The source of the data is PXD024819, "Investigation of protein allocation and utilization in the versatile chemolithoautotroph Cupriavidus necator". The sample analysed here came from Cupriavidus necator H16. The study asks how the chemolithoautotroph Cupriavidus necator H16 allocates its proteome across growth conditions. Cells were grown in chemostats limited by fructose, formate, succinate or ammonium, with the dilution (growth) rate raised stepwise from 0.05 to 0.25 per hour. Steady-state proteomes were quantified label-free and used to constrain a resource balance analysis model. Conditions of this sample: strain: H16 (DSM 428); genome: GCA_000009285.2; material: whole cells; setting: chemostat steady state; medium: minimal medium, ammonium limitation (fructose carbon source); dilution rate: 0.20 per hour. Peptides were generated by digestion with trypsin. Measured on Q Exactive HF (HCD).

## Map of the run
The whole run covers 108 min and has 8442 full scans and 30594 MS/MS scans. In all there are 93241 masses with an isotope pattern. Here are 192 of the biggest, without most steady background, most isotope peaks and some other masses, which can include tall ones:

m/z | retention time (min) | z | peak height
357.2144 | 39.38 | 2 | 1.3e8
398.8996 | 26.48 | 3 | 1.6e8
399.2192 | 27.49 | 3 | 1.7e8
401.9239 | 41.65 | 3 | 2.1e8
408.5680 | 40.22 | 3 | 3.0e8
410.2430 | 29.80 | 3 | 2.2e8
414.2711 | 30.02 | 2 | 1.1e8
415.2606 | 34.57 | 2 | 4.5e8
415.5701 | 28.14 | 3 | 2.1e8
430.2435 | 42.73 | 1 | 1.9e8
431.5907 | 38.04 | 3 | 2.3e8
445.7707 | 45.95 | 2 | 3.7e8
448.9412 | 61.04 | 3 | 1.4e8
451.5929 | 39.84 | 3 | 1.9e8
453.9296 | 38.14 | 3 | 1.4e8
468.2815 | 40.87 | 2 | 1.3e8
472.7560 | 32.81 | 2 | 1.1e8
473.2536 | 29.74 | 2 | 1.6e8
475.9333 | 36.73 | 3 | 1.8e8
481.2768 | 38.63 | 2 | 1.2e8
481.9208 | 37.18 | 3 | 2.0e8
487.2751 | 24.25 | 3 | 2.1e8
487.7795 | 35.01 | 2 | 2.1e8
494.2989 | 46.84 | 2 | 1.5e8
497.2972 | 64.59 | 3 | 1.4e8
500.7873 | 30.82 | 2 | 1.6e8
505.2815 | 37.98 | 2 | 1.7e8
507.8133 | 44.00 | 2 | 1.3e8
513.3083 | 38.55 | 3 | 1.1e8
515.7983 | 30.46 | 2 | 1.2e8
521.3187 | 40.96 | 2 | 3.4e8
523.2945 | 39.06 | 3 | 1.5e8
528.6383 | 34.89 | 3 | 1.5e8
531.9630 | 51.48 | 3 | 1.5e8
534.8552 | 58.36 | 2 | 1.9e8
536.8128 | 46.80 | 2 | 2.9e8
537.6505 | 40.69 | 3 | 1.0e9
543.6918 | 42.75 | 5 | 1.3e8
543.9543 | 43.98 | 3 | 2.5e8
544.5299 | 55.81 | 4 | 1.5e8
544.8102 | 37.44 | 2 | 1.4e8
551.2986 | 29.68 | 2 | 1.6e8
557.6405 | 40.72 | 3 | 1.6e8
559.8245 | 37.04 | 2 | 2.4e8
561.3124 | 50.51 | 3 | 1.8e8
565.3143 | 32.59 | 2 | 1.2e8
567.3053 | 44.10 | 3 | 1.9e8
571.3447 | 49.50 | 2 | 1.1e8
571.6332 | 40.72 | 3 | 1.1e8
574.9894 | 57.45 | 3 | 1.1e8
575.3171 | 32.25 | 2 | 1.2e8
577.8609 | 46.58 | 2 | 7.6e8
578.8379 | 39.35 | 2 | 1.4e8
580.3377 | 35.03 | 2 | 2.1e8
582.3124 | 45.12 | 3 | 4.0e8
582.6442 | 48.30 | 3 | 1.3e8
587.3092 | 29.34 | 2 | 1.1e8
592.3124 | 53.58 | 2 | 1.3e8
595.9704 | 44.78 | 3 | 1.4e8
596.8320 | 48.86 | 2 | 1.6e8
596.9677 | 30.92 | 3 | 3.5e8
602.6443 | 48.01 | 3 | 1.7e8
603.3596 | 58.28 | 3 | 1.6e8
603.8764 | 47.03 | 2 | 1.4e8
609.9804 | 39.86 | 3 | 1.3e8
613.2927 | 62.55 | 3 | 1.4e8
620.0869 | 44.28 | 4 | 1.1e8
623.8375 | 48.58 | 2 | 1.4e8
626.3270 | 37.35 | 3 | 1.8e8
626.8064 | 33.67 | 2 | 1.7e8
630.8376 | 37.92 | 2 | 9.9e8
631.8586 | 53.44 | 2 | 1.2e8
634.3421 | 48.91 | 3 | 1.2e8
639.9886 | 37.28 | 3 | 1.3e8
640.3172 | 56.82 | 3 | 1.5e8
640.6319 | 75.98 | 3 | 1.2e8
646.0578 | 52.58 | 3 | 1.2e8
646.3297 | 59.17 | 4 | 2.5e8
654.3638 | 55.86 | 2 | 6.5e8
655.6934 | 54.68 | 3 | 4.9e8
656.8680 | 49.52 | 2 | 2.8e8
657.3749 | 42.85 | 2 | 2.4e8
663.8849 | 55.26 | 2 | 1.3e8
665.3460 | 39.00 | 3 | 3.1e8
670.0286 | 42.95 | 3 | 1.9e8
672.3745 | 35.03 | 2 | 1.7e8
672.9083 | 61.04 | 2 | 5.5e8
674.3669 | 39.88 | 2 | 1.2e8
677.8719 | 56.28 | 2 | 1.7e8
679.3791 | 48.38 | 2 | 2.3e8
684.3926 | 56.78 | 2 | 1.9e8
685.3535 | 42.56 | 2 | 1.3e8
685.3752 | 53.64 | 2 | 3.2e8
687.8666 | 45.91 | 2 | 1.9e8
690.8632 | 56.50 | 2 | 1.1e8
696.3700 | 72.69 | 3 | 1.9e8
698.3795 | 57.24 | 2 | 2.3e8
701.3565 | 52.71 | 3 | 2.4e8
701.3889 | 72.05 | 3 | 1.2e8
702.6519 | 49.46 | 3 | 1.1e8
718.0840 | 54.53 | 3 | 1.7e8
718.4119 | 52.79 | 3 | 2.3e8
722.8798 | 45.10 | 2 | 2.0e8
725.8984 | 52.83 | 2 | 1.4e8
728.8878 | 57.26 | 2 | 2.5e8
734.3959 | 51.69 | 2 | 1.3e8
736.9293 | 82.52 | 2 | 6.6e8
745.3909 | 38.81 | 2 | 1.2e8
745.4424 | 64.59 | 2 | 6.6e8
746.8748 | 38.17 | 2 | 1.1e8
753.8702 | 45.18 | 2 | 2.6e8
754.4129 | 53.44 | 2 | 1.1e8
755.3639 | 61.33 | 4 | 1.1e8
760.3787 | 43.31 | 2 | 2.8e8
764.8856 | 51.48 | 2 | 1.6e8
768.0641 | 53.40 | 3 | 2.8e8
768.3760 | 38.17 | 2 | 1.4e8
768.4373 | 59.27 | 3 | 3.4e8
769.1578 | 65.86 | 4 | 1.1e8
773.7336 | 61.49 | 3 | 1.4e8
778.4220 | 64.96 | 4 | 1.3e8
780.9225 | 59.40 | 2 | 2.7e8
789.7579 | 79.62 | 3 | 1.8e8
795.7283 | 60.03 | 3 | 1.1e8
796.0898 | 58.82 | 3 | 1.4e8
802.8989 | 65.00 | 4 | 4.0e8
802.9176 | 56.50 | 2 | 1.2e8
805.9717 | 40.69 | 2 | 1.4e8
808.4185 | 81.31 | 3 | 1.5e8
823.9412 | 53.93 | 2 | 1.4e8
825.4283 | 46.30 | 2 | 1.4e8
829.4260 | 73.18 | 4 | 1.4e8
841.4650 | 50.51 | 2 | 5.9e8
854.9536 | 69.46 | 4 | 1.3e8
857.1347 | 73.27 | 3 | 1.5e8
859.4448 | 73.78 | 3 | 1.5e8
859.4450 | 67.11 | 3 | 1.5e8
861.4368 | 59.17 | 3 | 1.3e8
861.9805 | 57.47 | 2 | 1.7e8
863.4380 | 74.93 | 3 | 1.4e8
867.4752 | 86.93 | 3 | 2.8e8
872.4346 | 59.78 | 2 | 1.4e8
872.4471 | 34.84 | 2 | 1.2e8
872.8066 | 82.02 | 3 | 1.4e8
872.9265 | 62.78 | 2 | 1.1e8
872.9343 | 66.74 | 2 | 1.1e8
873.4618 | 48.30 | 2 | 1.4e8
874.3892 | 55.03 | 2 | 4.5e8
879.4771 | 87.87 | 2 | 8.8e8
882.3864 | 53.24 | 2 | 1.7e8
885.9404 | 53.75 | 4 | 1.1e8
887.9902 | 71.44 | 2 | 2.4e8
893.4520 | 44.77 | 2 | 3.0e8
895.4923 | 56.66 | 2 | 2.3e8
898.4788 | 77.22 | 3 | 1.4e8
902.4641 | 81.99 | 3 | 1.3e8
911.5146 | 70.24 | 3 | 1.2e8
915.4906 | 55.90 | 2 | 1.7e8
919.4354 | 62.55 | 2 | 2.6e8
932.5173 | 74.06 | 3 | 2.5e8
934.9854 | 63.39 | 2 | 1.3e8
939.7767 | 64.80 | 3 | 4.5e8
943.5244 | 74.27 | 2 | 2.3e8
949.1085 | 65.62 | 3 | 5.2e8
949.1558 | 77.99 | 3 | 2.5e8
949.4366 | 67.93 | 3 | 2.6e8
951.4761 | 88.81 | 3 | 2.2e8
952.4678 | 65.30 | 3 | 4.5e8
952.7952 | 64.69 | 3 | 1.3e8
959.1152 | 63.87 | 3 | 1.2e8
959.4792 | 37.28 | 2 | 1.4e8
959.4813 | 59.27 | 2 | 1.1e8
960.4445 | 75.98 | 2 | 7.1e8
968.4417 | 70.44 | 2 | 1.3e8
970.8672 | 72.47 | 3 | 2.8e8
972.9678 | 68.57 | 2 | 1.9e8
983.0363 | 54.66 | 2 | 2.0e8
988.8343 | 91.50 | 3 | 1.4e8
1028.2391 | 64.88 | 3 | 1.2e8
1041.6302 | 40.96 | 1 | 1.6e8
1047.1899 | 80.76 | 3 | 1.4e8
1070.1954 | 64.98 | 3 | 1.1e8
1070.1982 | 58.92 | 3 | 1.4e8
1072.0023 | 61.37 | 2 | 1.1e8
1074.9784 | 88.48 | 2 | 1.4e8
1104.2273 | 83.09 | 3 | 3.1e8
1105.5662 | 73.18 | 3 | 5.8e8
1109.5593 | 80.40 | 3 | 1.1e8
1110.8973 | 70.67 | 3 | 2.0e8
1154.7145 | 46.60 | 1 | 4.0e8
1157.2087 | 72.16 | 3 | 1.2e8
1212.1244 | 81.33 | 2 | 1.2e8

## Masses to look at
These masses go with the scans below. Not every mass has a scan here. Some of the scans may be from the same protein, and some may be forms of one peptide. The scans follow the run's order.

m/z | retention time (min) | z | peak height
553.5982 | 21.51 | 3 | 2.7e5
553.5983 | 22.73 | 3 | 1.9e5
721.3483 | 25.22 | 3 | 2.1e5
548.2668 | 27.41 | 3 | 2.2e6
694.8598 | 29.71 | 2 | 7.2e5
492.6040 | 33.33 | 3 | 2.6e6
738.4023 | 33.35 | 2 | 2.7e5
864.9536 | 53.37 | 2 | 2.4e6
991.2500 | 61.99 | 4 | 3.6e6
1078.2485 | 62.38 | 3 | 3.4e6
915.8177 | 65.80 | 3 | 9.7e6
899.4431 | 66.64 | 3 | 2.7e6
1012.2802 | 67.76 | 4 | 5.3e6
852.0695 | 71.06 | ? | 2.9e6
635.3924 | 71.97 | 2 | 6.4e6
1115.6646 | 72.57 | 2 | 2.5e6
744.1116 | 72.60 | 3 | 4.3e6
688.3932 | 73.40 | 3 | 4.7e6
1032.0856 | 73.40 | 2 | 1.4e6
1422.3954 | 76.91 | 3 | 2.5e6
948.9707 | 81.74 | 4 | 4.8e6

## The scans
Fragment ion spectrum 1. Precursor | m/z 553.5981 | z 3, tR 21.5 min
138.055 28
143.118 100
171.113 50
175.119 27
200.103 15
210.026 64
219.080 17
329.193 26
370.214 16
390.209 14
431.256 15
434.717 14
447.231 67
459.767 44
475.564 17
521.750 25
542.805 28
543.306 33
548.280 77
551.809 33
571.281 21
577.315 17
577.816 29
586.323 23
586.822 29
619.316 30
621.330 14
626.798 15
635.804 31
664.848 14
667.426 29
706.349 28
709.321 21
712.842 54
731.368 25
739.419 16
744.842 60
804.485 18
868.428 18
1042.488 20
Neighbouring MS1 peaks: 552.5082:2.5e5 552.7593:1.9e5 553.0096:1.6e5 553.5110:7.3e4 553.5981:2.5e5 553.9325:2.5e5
Likeliest peptide: AVAM[Oxidation]EVSSHGLEQER [very high, 99%]
Annotation: a2 at 143.118 | y13++ at 744.842 | y13-CH4SO++ at 712.842 | b2 at 171.113 | y11++ at 635.804 | y1 at 175.119 | y6 at 731.368 | y9++ at 521.750 | y12++ at 709.321 | y10++ at 571.281 | y9 at 1042.488 | y7 at 868.428 | y11-H2O++ at 626.798 | y7++ at 434.717

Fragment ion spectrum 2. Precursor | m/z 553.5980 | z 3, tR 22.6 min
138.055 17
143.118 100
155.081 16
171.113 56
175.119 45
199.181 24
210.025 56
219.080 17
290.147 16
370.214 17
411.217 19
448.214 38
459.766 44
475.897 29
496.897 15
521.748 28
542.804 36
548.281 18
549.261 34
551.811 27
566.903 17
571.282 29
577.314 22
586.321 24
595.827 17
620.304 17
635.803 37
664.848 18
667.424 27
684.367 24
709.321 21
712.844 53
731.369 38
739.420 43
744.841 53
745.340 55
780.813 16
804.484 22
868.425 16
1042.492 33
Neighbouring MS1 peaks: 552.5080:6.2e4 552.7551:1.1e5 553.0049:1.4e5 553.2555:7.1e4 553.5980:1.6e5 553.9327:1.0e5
The same precursor as scan 1. Recurring here: that scan's y6, y7, y9, y9++, y10++, y11++, y12++ and y13++.
Likeliest peptide: AVAM[Oxidation]EVSSHGLEQER [very high, 99%]
Annotation: a2 at 143.118 | b2 at 171.113 | y13++ iso1 at 745.340 | y13++ at 744.841 | y13-CH4SO++ at 712.844 | y1 at 175.119 | y6 at 731.369 | y11++ at 635.803 | y9 at 1042.492 | y10++ at 571.282 | y9++ at 521.748 | y12++ at 709.321 | y7 at 868.425 | y13+++ at 496.897

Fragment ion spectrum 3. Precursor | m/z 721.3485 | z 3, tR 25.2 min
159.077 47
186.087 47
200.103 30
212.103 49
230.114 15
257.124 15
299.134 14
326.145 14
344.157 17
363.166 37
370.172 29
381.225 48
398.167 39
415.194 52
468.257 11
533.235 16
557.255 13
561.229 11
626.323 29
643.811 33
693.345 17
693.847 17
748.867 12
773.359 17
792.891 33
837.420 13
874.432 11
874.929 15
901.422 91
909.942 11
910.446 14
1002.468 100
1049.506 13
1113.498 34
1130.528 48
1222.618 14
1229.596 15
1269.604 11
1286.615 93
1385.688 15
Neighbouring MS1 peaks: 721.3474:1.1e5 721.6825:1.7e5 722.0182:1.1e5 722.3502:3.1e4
Likeliest peptide: ASANAYAQVGVQTGAM[Oxidation]SASPHK [very high, 99%]
Annotation: y10 at 1002.468 | y13 at 1286.615 | y9 at 901.422 | b5 at 415.194 | b3-H2O at 212.103 | y11 at 1130.528 | y3 at 381.225 | b2 at 159.077 | internal AN at 186.087 | b5-NH3 at 398.167 | internal YAQ at 363.166 | y11-NH3 at 1113.498 | y16++ at 792.891 | y13++ at 643.811 | internal AQ at 200.103 | y6 at 626.323 | y14++ iso1 at 693.847 | b4 at 344.157 | y7 at 773.359 | y14++ at 693.345 | y17++ iso1 at 874.929 | y12 at 1229.596 | internal ANA at 257.124 | b3 at 230.114 | y14 at 1385.688 | y13-CH4SO at 1222.618 | y18++ iso1 at 910.446 | b4-H2O at 326.145 | y11-NH3++ at 557.255 | y9-CH4SO at 837.420 | y15-NH3++ at 748.867 | y18++ at 909.942 | y4 at 468.257 | y17++ at 874.432 | b6-NH3 at 561.229

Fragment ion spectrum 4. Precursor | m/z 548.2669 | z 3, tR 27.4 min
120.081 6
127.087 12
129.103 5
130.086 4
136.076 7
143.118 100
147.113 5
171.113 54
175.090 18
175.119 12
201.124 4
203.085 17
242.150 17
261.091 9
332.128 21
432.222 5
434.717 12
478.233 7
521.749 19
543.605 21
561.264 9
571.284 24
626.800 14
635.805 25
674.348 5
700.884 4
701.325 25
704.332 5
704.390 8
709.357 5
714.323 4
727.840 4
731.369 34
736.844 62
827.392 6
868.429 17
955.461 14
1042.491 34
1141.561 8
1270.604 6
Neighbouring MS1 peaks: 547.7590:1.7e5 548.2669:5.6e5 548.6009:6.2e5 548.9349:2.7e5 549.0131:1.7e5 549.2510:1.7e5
Relative to scan 2, the neutral mass is about 15.99 Da lighter. The peaks in common include scan 2's b2, y1, y6, y7, y9, y9++, y10++ and y11++. Moved by the same mass, divided by the ion's charge: scan 2's y12++ to 701.325, y13++ to 736.844.
Likeliest peptide: AVAMEVSSHGLEQER [very high, 99%]
Annotation: a2 at 143.118 | y13++ at 736.844 | b2 at 171.113 | y9 at 1042.491 | y6 at 731.369 | y11++ at 635.805 | y12++ at 701.325 | y10++ at 571.284 | internal AME at 332.128 | y9++ at 521.749 | internal AM-CO at 175.090 | y7 at 868.429 | b3 at 242.150 | internal AM at 203.085 | y11-H2O++ at 626.800 | y8 at 955.461 | y1 at 175.119 | y7++ at 434.717 | internal ME at 261.091 | y4 at 561.264 | y10 at 1141.561 | y8++ at 478.233 | y11 at 1270.604 | y5 at 674.348 | y3 at 432.222 | y13-H2O++ at 727.840

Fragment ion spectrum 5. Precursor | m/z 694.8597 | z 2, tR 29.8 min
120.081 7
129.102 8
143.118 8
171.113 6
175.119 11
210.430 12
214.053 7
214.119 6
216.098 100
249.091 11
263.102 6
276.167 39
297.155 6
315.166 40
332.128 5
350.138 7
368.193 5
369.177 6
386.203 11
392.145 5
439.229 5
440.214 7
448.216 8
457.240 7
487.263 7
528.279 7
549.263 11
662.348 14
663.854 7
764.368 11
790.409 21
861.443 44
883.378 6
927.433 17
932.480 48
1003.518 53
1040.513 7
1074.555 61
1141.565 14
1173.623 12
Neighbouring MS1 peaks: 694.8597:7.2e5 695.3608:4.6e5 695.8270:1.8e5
Likeliest peptide: TNVAAAAQLTGDTR [very high, 99%]
Annotation: b2 at 216.098 | y11 at 1074.555 | y10 at 1003.518 | y9 at 932.480 | y8 at 861.443 | b3 at 315.166 | y2 at 276.167 | y7 at 790.409 | y6 at 662.348 | y12 at 1173.623 | b4 at 386.203 | y5 at 549.263 | y1 at 175.119 | y4 at 448.216 | internal VA-CO at 143.118 | b5-NH3 at 440.214 | b6 at 528.279 | b5 at 457.240 | internal NV at 214.119 | internal VA at 171.113 | b4-NH3 at 369.177 | b3-H2O at 297.155 | b5-H2O at 439.229 | b4-H2O at 368.193

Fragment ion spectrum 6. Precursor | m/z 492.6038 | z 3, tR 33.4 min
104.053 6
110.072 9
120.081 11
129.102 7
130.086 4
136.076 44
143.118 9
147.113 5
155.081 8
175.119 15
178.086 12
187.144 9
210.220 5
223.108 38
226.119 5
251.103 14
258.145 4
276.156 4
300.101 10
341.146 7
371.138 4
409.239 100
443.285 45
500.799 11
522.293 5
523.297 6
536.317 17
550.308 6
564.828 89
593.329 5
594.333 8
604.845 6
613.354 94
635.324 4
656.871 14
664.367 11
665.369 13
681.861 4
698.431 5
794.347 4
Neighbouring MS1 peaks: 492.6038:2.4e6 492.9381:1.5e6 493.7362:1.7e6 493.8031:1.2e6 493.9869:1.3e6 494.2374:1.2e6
Likeliest peptide: YSPGADGIAVTLRR [very high, 99%]
Annotation: y12+++ at 409.239 | y12++ at 613.354 | y11++ at 564.828 | y8++ at 443.285 | immonium Y at 136.076 | a2 at 223.108 | y10++ at 536.317 | y1 at 175.119 | y13++ at 656.871 | b2 at 251.103 | y9++ at 500.799 | internal PG at 155.081 | internal PGAD at 341.146 | y12-NH3++ at 604.845 | internal PGA at 226.119 | y6-NH3 at 698.431

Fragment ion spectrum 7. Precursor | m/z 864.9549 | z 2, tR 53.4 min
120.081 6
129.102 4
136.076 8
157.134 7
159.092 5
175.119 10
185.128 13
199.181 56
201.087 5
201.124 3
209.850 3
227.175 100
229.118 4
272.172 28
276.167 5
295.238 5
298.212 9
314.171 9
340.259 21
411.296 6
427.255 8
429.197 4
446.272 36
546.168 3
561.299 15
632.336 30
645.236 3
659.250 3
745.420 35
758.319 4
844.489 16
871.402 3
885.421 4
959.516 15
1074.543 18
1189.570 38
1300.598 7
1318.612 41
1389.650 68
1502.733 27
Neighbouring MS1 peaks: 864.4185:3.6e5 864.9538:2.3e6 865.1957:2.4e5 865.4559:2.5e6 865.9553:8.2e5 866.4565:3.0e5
Likeliest peptide: ILIAEDDDVLADGLTR [very high, 99%]
Annotation: b2 at 227.175 | y13 at 1389.650 | a2 at 199.181 | y12 at 1318.612 | y11 at 1189.570 | y4 at 446.272 | y7 at 745.420 | y6 at 632.336 | y14 at 1502.733 | b3 at 340.259 | y10 at 1074.543 | y8 at 844.489 | y5 at 561.299 | y9 at 959.516 | internal IA at 185.128 | y1 at 175.119 | internal IAE at 314.171 | internal LIA at 298.212 | internal LIAE at 427.255 | internal IA-CO at 157.134 | y12-H2O at 1300.598 | b4 at 411.296 | y2 at 276.167 | internal AE at 201.087 | b8 at 885.421 | internal IAED at 429.197

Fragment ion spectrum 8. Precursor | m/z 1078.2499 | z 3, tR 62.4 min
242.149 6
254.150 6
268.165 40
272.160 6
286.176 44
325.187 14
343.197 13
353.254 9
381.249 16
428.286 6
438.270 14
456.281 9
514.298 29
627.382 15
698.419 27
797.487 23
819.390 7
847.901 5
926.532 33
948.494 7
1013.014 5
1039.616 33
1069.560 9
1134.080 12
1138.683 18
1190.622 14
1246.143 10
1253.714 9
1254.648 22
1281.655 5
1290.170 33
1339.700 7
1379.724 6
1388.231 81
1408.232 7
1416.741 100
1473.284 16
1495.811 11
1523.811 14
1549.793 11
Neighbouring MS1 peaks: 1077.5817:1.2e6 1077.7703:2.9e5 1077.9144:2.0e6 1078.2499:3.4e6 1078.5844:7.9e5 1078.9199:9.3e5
Likeliest peptide: ALTLGPVAQLELEREDNQDVIEVALPLER picked at isotope +2 [very high, 99%]
Annotation: y25++ at 1416.741 | y24++ at 1388.231 | b3 at 286.176 | b3-H2O at 268.165 | y22++ at 1290.170 | y8 at 926.532 | y9 at 1039.616 | y4 at 514.298 | y6 at 698.419 | y7 at 797.487 | y21++ at 1254.648 | y10 at 1138.683 | y26++ at 1473.284 | b4-H2O at 381.249 | y5 at 627.382 | y20++ at 1190.622 | b5-H2O at 438.270 | internal GPVA at 325.187 | y27++ at 1523.811 | y19++ at 1134.080 | y13 at 1495.811 | y21-NH3++ at 1246.143 | b5 at 456.281 | y18++ at 1069.560 | y11 at 1253.714 | y23++ at 1339.700 | y25-NH3++ at 1408.232 | y16++ at 948.494 | internal QL at 242.149 | y24-NH3++ at 1379.724 | internal GPV at 254.150 | a5 at 428.286 | internal TLG at 272.160 | y17++ at 1013.014 | y22-NH3++ at 1281.655

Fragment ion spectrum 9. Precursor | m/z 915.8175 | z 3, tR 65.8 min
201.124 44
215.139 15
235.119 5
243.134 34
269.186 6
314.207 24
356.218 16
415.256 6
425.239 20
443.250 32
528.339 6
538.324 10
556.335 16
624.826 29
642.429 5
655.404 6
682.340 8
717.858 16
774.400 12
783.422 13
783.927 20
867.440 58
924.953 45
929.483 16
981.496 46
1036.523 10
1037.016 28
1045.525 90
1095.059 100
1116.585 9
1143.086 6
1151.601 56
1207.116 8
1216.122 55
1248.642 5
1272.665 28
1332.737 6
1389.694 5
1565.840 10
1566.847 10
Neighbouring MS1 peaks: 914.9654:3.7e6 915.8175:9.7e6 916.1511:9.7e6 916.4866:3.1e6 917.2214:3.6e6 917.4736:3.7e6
Likeliest peptide: SLLELVQLDWLADRYPSQLSGGQR picked at isotope +1 [very high, 99%]
Annotation: y19++ at 1095.059 | y18++ at 1045.525 | y15++ at 867.440 | y20++ at 1151.601 | y21++ at 1216.122 | y17++ at 981.496 | y16++ at 924.953 | b2 at 201.124 | internal LE at 243.134 | b4 at 443.250 | y11++ at 624.826 | y22++ at 1272.665 | y18-NH3++ at 1037.016 | b3 at 314.207 | b4-H2O at 425.239 | internal LLE at 356.218 | b5 at 556.335 | y13++ at 717.858 | y9 at 929.483 | internal LE-CO at 215.139 | y14++ at 774.400 | y18-H2O++ at 1036.523 | b5-H2O at 538.324 | y21-H2O++ at 1207.116 | y12++ at 682.340 | y20-NH3++ at 1143.086 | a5 at 528.339 | b6 at 655.404 | a4 at 415.256 | y11 at 1248.642

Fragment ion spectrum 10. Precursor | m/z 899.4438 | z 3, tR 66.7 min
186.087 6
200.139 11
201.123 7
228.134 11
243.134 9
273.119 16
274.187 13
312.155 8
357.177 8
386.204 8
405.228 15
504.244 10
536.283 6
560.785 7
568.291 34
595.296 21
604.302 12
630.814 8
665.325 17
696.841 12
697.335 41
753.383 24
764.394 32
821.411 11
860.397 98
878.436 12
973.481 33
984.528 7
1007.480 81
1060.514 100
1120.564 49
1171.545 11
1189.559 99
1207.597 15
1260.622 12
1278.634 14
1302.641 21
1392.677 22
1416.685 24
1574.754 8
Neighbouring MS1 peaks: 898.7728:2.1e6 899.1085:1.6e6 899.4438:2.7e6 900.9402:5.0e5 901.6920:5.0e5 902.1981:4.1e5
Likeliest peptide: AVLDHEVGGEISANLESLYEYMVR picked at isotope +2 [very high, 99%]
Annotation: y8 at 1060.514 | y9 at 1189.559 | y6 at 860.397 | b10 at 1007.480 | b11 at 1120.564 | y5 at 697.335 | y4 at 568.291 | y7 at 973.481 | b7 at 764.394 | y11 at 1416.685 | b15++ at 753.383 | b14 at 1392.677 | y10 at 1302.641 | b12-H2O++ at 595.296 | b6 at 665.325 | internal SAN at 273.119 | b12 at 1207.597 | y3 at 405.228 | b13 at 1278.634 | y2 at 274.187 | b12++ at 604.302 | b14++ at 696.841 | b9 at 878.436 | internal NL-CO at 200.139 | y9-H2O at 1171.545 | b8 at 821.411 | internal NL at 228.134 | b10++ at 504.244 | internal EI at 243.134 | y13 at 1574.754 | internal NLE at 357.177 | internal ISAN at 386.204 | b13-H2O++ at 630.814 | b11++ at 560.785 | internal IS at 201.123 | internal AN at 186.087 | b5 at 536.283

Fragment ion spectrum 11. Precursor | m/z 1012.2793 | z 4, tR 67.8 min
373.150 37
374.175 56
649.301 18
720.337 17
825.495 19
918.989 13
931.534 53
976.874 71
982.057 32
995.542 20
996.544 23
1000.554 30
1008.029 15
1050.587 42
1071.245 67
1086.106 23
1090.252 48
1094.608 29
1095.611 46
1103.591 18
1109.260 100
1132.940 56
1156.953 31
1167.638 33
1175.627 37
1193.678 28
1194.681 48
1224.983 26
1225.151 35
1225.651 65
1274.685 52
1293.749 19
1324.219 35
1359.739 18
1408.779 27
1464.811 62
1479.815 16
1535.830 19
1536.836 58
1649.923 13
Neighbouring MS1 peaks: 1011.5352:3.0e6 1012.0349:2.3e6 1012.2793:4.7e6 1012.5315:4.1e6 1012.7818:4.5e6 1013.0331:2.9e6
Likeliest peptide: MELFGAAGGPDAPLAVVDYAHTPDALAQTLAALRPVAQAR picked at isotope +1 [high, 90%]
Annotation: y33+++ at 1109.260 | y28+++ at 976.874 | y31+++ at 1071.245 | y23++ iso1 at 1225.651 | y28++ at 1464.811 | y34+++ at 1132.940 | b3 at 374.175 | y18++ at 931.534 | y24++ at 1274.685 | y32+++ at 1090.252 | y20++ at 1050.587 | y36+++ at 1175.627 | y23++ at 1225.151 | y25++ at 1324.219 | y22++ at 1167.638 | y19++ at 982.057 | y29+++ at 1000.554 | y21++ at 1086.106 | y16++ at 825.495 | y26++ at 1359.739 | b6 at 649.301 | b7 at 720.337

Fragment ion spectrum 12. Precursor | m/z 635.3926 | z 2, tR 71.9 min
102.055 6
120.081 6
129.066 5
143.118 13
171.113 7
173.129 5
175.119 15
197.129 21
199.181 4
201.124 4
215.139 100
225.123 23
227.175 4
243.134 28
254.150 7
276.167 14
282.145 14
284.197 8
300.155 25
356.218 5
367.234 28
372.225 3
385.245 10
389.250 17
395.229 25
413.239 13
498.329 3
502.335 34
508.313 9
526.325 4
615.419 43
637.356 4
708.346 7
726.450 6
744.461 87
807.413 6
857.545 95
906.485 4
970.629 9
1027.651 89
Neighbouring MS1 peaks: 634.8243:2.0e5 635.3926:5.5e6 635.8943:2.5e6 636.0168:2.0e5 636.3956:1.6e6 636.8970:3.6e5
Likeliest peptide: EIGLLEILLTR [very high, 99%]
Annotation: a2 at 215.139 | y7 at 857.545 | y9 at 1027.651 | y6 at 744.461 | y5 at 615.419 | y4 at 502.335 | b2 at 243.134 | b4-H2O at 395.229 | b3 at 300.155 | b2-H2O at 225.123 | y3 at 389.250 | y1 at 175.119 | b3-H2O at 282.145 | y2 at 276.167 | b4 at 413.239 | internal IG-CO at 143.118 | a4 at 385.245 | y8 at 970.629 | b5-H2O at 508.313 | internal IGL at 284.197 | internal IG at 171.113 | a1 at 102.055 | y6-H2O at 726.450 | internal LLE at 356.218 | b6-H2O at 637.356 | internal LL at 227.175 | internal LL-CO at 199.181 | b5 at 526.325 | y3-NH3 at 372.225 | a5 at 498.329

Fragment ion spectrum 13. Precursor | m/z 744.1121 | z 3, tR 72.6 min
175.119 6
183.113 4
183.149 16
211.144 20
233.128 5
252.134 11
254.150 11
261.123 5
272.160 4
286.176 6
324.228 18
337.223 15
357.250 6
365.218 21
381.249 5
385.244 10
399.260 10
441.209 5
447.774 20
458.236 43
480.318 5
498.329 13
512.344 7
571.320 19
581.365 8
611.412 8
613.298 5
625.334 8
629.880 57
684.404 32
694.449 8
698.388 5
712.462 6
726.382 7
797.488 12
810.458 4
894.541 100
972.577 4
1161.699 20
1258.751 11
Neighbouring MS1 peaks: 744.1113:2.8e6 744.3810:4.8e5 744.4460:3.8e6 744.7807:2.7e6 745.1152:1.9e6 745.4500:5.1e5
Likeliest peptide: VTAILLTPYPPGIPLLIPGER [very high, 99%]
Annotation: y8 at 894.541 | y12++ at 629.880 | y4 at 458.236 | y6 at 684.404 | internal PPGI at 365.218 | internal IP at 211.144 | y8++ at 447.774 | y11 at 1161.699 | y5 at 571.320 | internal IPL at 324.228 | internal IP-CO at 183.149 | b5 at 498.329 | y7 at 797.488 | internal PPG at 252.134 | y12 at 1258.751 | b3-H2O at 254.150 | b4 at 385.244 | internal TAIL at 399.260 | b7-H2O at 694.449 | internal PYPPGI at 625.334 | b6 at 611.412 | y1 at 175.119 | b7 at 712.462 | a4 at 357.250 | internal TAI at 286.176 | y4-NH3 at 441.209 | internal PY-CO at 233.128 | internal GIPL at 381.249 | internal PY at 261.123 | b5-H2O at 480.318 | b2-H2O at 183.113 | b3 at 272.160 | y15++ at 810.458 | b9 at 972.577

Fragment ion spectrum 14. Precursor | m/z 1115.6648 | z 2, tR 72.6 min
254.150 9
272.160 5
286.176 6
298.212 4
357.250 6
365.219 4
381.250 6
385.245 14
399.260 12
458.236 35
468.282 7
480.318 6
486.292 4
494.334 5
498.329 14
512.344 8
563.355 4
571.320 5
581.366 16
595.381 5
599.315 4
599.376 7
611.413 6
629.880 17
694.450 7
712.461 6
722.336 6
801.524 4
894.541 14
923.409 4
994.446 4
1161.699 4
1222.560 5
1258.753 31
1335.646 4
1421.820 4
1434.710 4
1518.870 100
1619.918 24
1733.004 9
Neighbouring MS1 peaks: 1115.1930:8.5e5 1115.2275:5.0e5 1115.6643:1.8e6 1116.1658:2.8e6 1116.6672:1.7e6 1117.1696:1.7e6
The same neutral mass as scan 13, at another charge and at about the same time. Shared peaks include that scan's b6, b7, y4, y5, y8, y11, y12 and y12++.
Likeliest peptide: VTAILLTPYPPGIPLLIPGER [very high, 99%]
Annotation: y14 at 1518.870 | y4 at 458.236 | y12 at 1258.753 | y15 at 1619.918 | y12++ at 629.880 | b4 at 385.245 | b5 at 498.329 | y8 at 894.541 | internal TAIL at 399.260 | y16 at 1733.004 | b3-H2O at 254.150 | b7-H2O at 694.450 | internal TAI at 286.176 | a4 at 357.250 | internal GIPL at 381.250 | b6 at 611.413 | b5-H2O at 480.318 | b7 at 712.461 | b3 at 272.160 | y5 at 571.320 | y11 at 1161.699 | y13 at 1421.820 | internal PPGI at 365.219 | internal AIL at 298.212

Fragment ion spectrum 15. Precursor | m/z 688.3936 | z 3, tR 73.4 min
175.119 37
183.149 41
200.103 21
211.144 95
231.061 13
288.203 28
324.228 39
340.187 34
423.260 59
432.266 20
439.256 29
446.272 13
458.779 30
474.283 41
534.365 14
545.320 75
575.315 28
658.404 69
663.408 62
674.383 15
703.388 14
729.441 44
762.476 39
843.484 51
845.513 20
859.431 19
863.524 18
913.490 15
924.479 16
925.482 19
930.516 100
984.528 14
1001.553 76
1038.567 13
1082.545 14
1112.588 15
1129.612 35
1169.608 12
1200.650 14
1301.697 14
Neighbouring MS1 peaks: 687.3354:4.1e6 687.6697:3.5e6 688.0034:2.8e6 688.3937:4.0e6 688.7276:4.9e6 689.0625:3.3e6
Likeliest peptide: PLLPLEVTAQASNALAWLR [very high, 99%]
Annotation: y8 at 930.516 | b2 at 211.144 | y9 at 1001.553 | y4 at 545.320 | y5 at 658.404 | b6 at 663.408 | y7 at 843.484 | y6 at 729.441 | a2 at 183.149 | y3 at 474.283 | b3 at 324.228 | b7 at 762.476 | y1 at 175.119 | y10 at 1129.612 | internal PLE at 340.187 | internal PLEV at 439.256 | y2 at 288.203 | internal AQ at 200.103 | b8-H2O at 845.513 | b8 at 863.524 | y10-NH3 at 1112.588 | y8-NH3 at 913.490 | b5 at 534.365 | y9-NH3 at 984.528 | y11 at 1200.650 | y12 at 1301.697

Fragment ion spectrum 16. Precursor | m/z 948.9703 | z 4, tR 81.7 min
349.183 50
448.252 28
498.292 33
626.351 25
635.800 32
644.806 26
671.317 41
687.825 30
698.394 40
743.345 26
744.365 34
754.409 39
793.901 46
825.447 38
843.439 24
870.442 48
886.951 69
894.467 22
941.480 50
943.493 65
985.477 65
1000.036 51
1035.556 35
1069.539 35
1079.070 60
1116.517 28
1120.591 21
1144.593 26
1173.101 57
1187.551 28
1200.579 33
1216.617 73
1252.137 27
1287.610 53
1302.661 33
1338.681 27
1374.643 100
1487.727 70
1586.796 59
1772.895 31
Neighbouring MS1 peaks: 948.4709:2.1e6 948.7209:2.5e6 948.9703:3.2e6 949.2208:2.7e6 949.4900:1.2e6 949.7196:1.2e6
Likeliest peptide: no confident match

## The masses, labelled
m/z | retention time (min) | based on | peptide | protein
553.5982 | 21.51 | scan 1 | AVAM[Oxidation]EVSSHGLEQER | murE
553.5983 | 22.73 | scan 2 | AVAM[Oxidation]EVSSHGLEQER | murE
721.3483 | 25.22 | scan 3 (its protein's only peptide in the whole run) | ASANAYAQVGVQTGAM[Oxidation]SASPHK | fliS (rests on one peptide)
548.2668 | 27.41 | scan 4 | AVAMEVSSHGLEQER | murE
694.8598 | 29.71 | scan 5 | TNVAAAAQLTGDTR | murE
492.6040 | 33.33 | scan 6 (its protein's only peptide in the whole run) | YSPGADGIAVTLRR | cysA (rests on one peptide)
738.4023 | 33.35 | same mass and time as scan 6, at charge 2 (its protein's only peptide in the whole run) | YSPGADGIAVTLRR | cysA (rests on one peptide)
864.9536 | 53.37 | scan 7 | ILIAEDDDVLADGLTR | Response regulator transcription factor (Q0KE79)
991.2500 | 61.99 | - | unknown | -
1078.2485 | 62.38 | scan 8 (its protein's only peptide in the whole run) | ALTLGPVAQLELEREDNQDVIEVALPLER picked at isotope +2 | cysA (rests on one peptide)
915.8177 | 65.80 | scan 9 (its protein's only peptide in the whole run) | SLLELVQLDWLADRYPSQLSGGQR picked at isotope +1 | cysA (rests on one peptide)
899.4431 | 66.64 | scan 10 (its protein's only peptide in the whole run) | AVLDHEVGGEISANLESLYEYMVR picked at isotope +2 | fliS (rests on one peptide)
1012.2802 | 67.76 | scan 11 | MELFGAAGGPDAPLAVVDYAHTPDALAQTLAALRPVAQAR picked at isotope +1 | murE
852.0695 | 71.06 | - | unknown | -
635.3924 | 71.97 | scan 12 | EIGLLEILLTR | Response regulator transcription factor (Q0KE79)
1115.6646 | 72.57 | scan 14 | VTAILLTPYPPGIPLLIPGER | ldcC
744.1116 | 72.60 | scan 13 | VTAILLTPYPPGIPLLIPGER | ldcC
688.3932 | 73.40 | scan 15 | PLLPLEVTAQASNALAWLR | murE
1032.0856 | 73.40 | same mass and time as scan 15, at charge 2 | PLLPLEVTAQASNALAWLR | murE
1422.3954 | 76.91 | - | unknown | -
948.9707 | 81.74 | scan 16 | unknown | -

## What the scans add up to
- Scans 1, 2, 4, 5, 11 and 15: 4 peptides of UDP-N-acetylmuramoyl-L-alanyl-D-glutamate--2,6-diaminopimelate ligase (murE, Q0K6L9). These scans cover residues 5-37, 186-200 and 359-398 of its 520 residues.
- Scans 3 and 10: 2 peptides of Flagellar secretion chaperone FliS (fliS, Q0JYM9). These scans cover residues 5-26 and 71-94 of its 139 residues.
- Scans 6, 8 and 9: 3 peptides of ABC-type transporter, ATPase component: SulT family (cysA, Q0K9I7). These scans cover residues 119-142 and 290-332 of its 369 residues.
- Scans 7 and 12: 2 peptides of Response regulator transcription factor (H16_A0543, Q0KE79). These scans cover residues 3-18 and 154-164 of its 229 residues.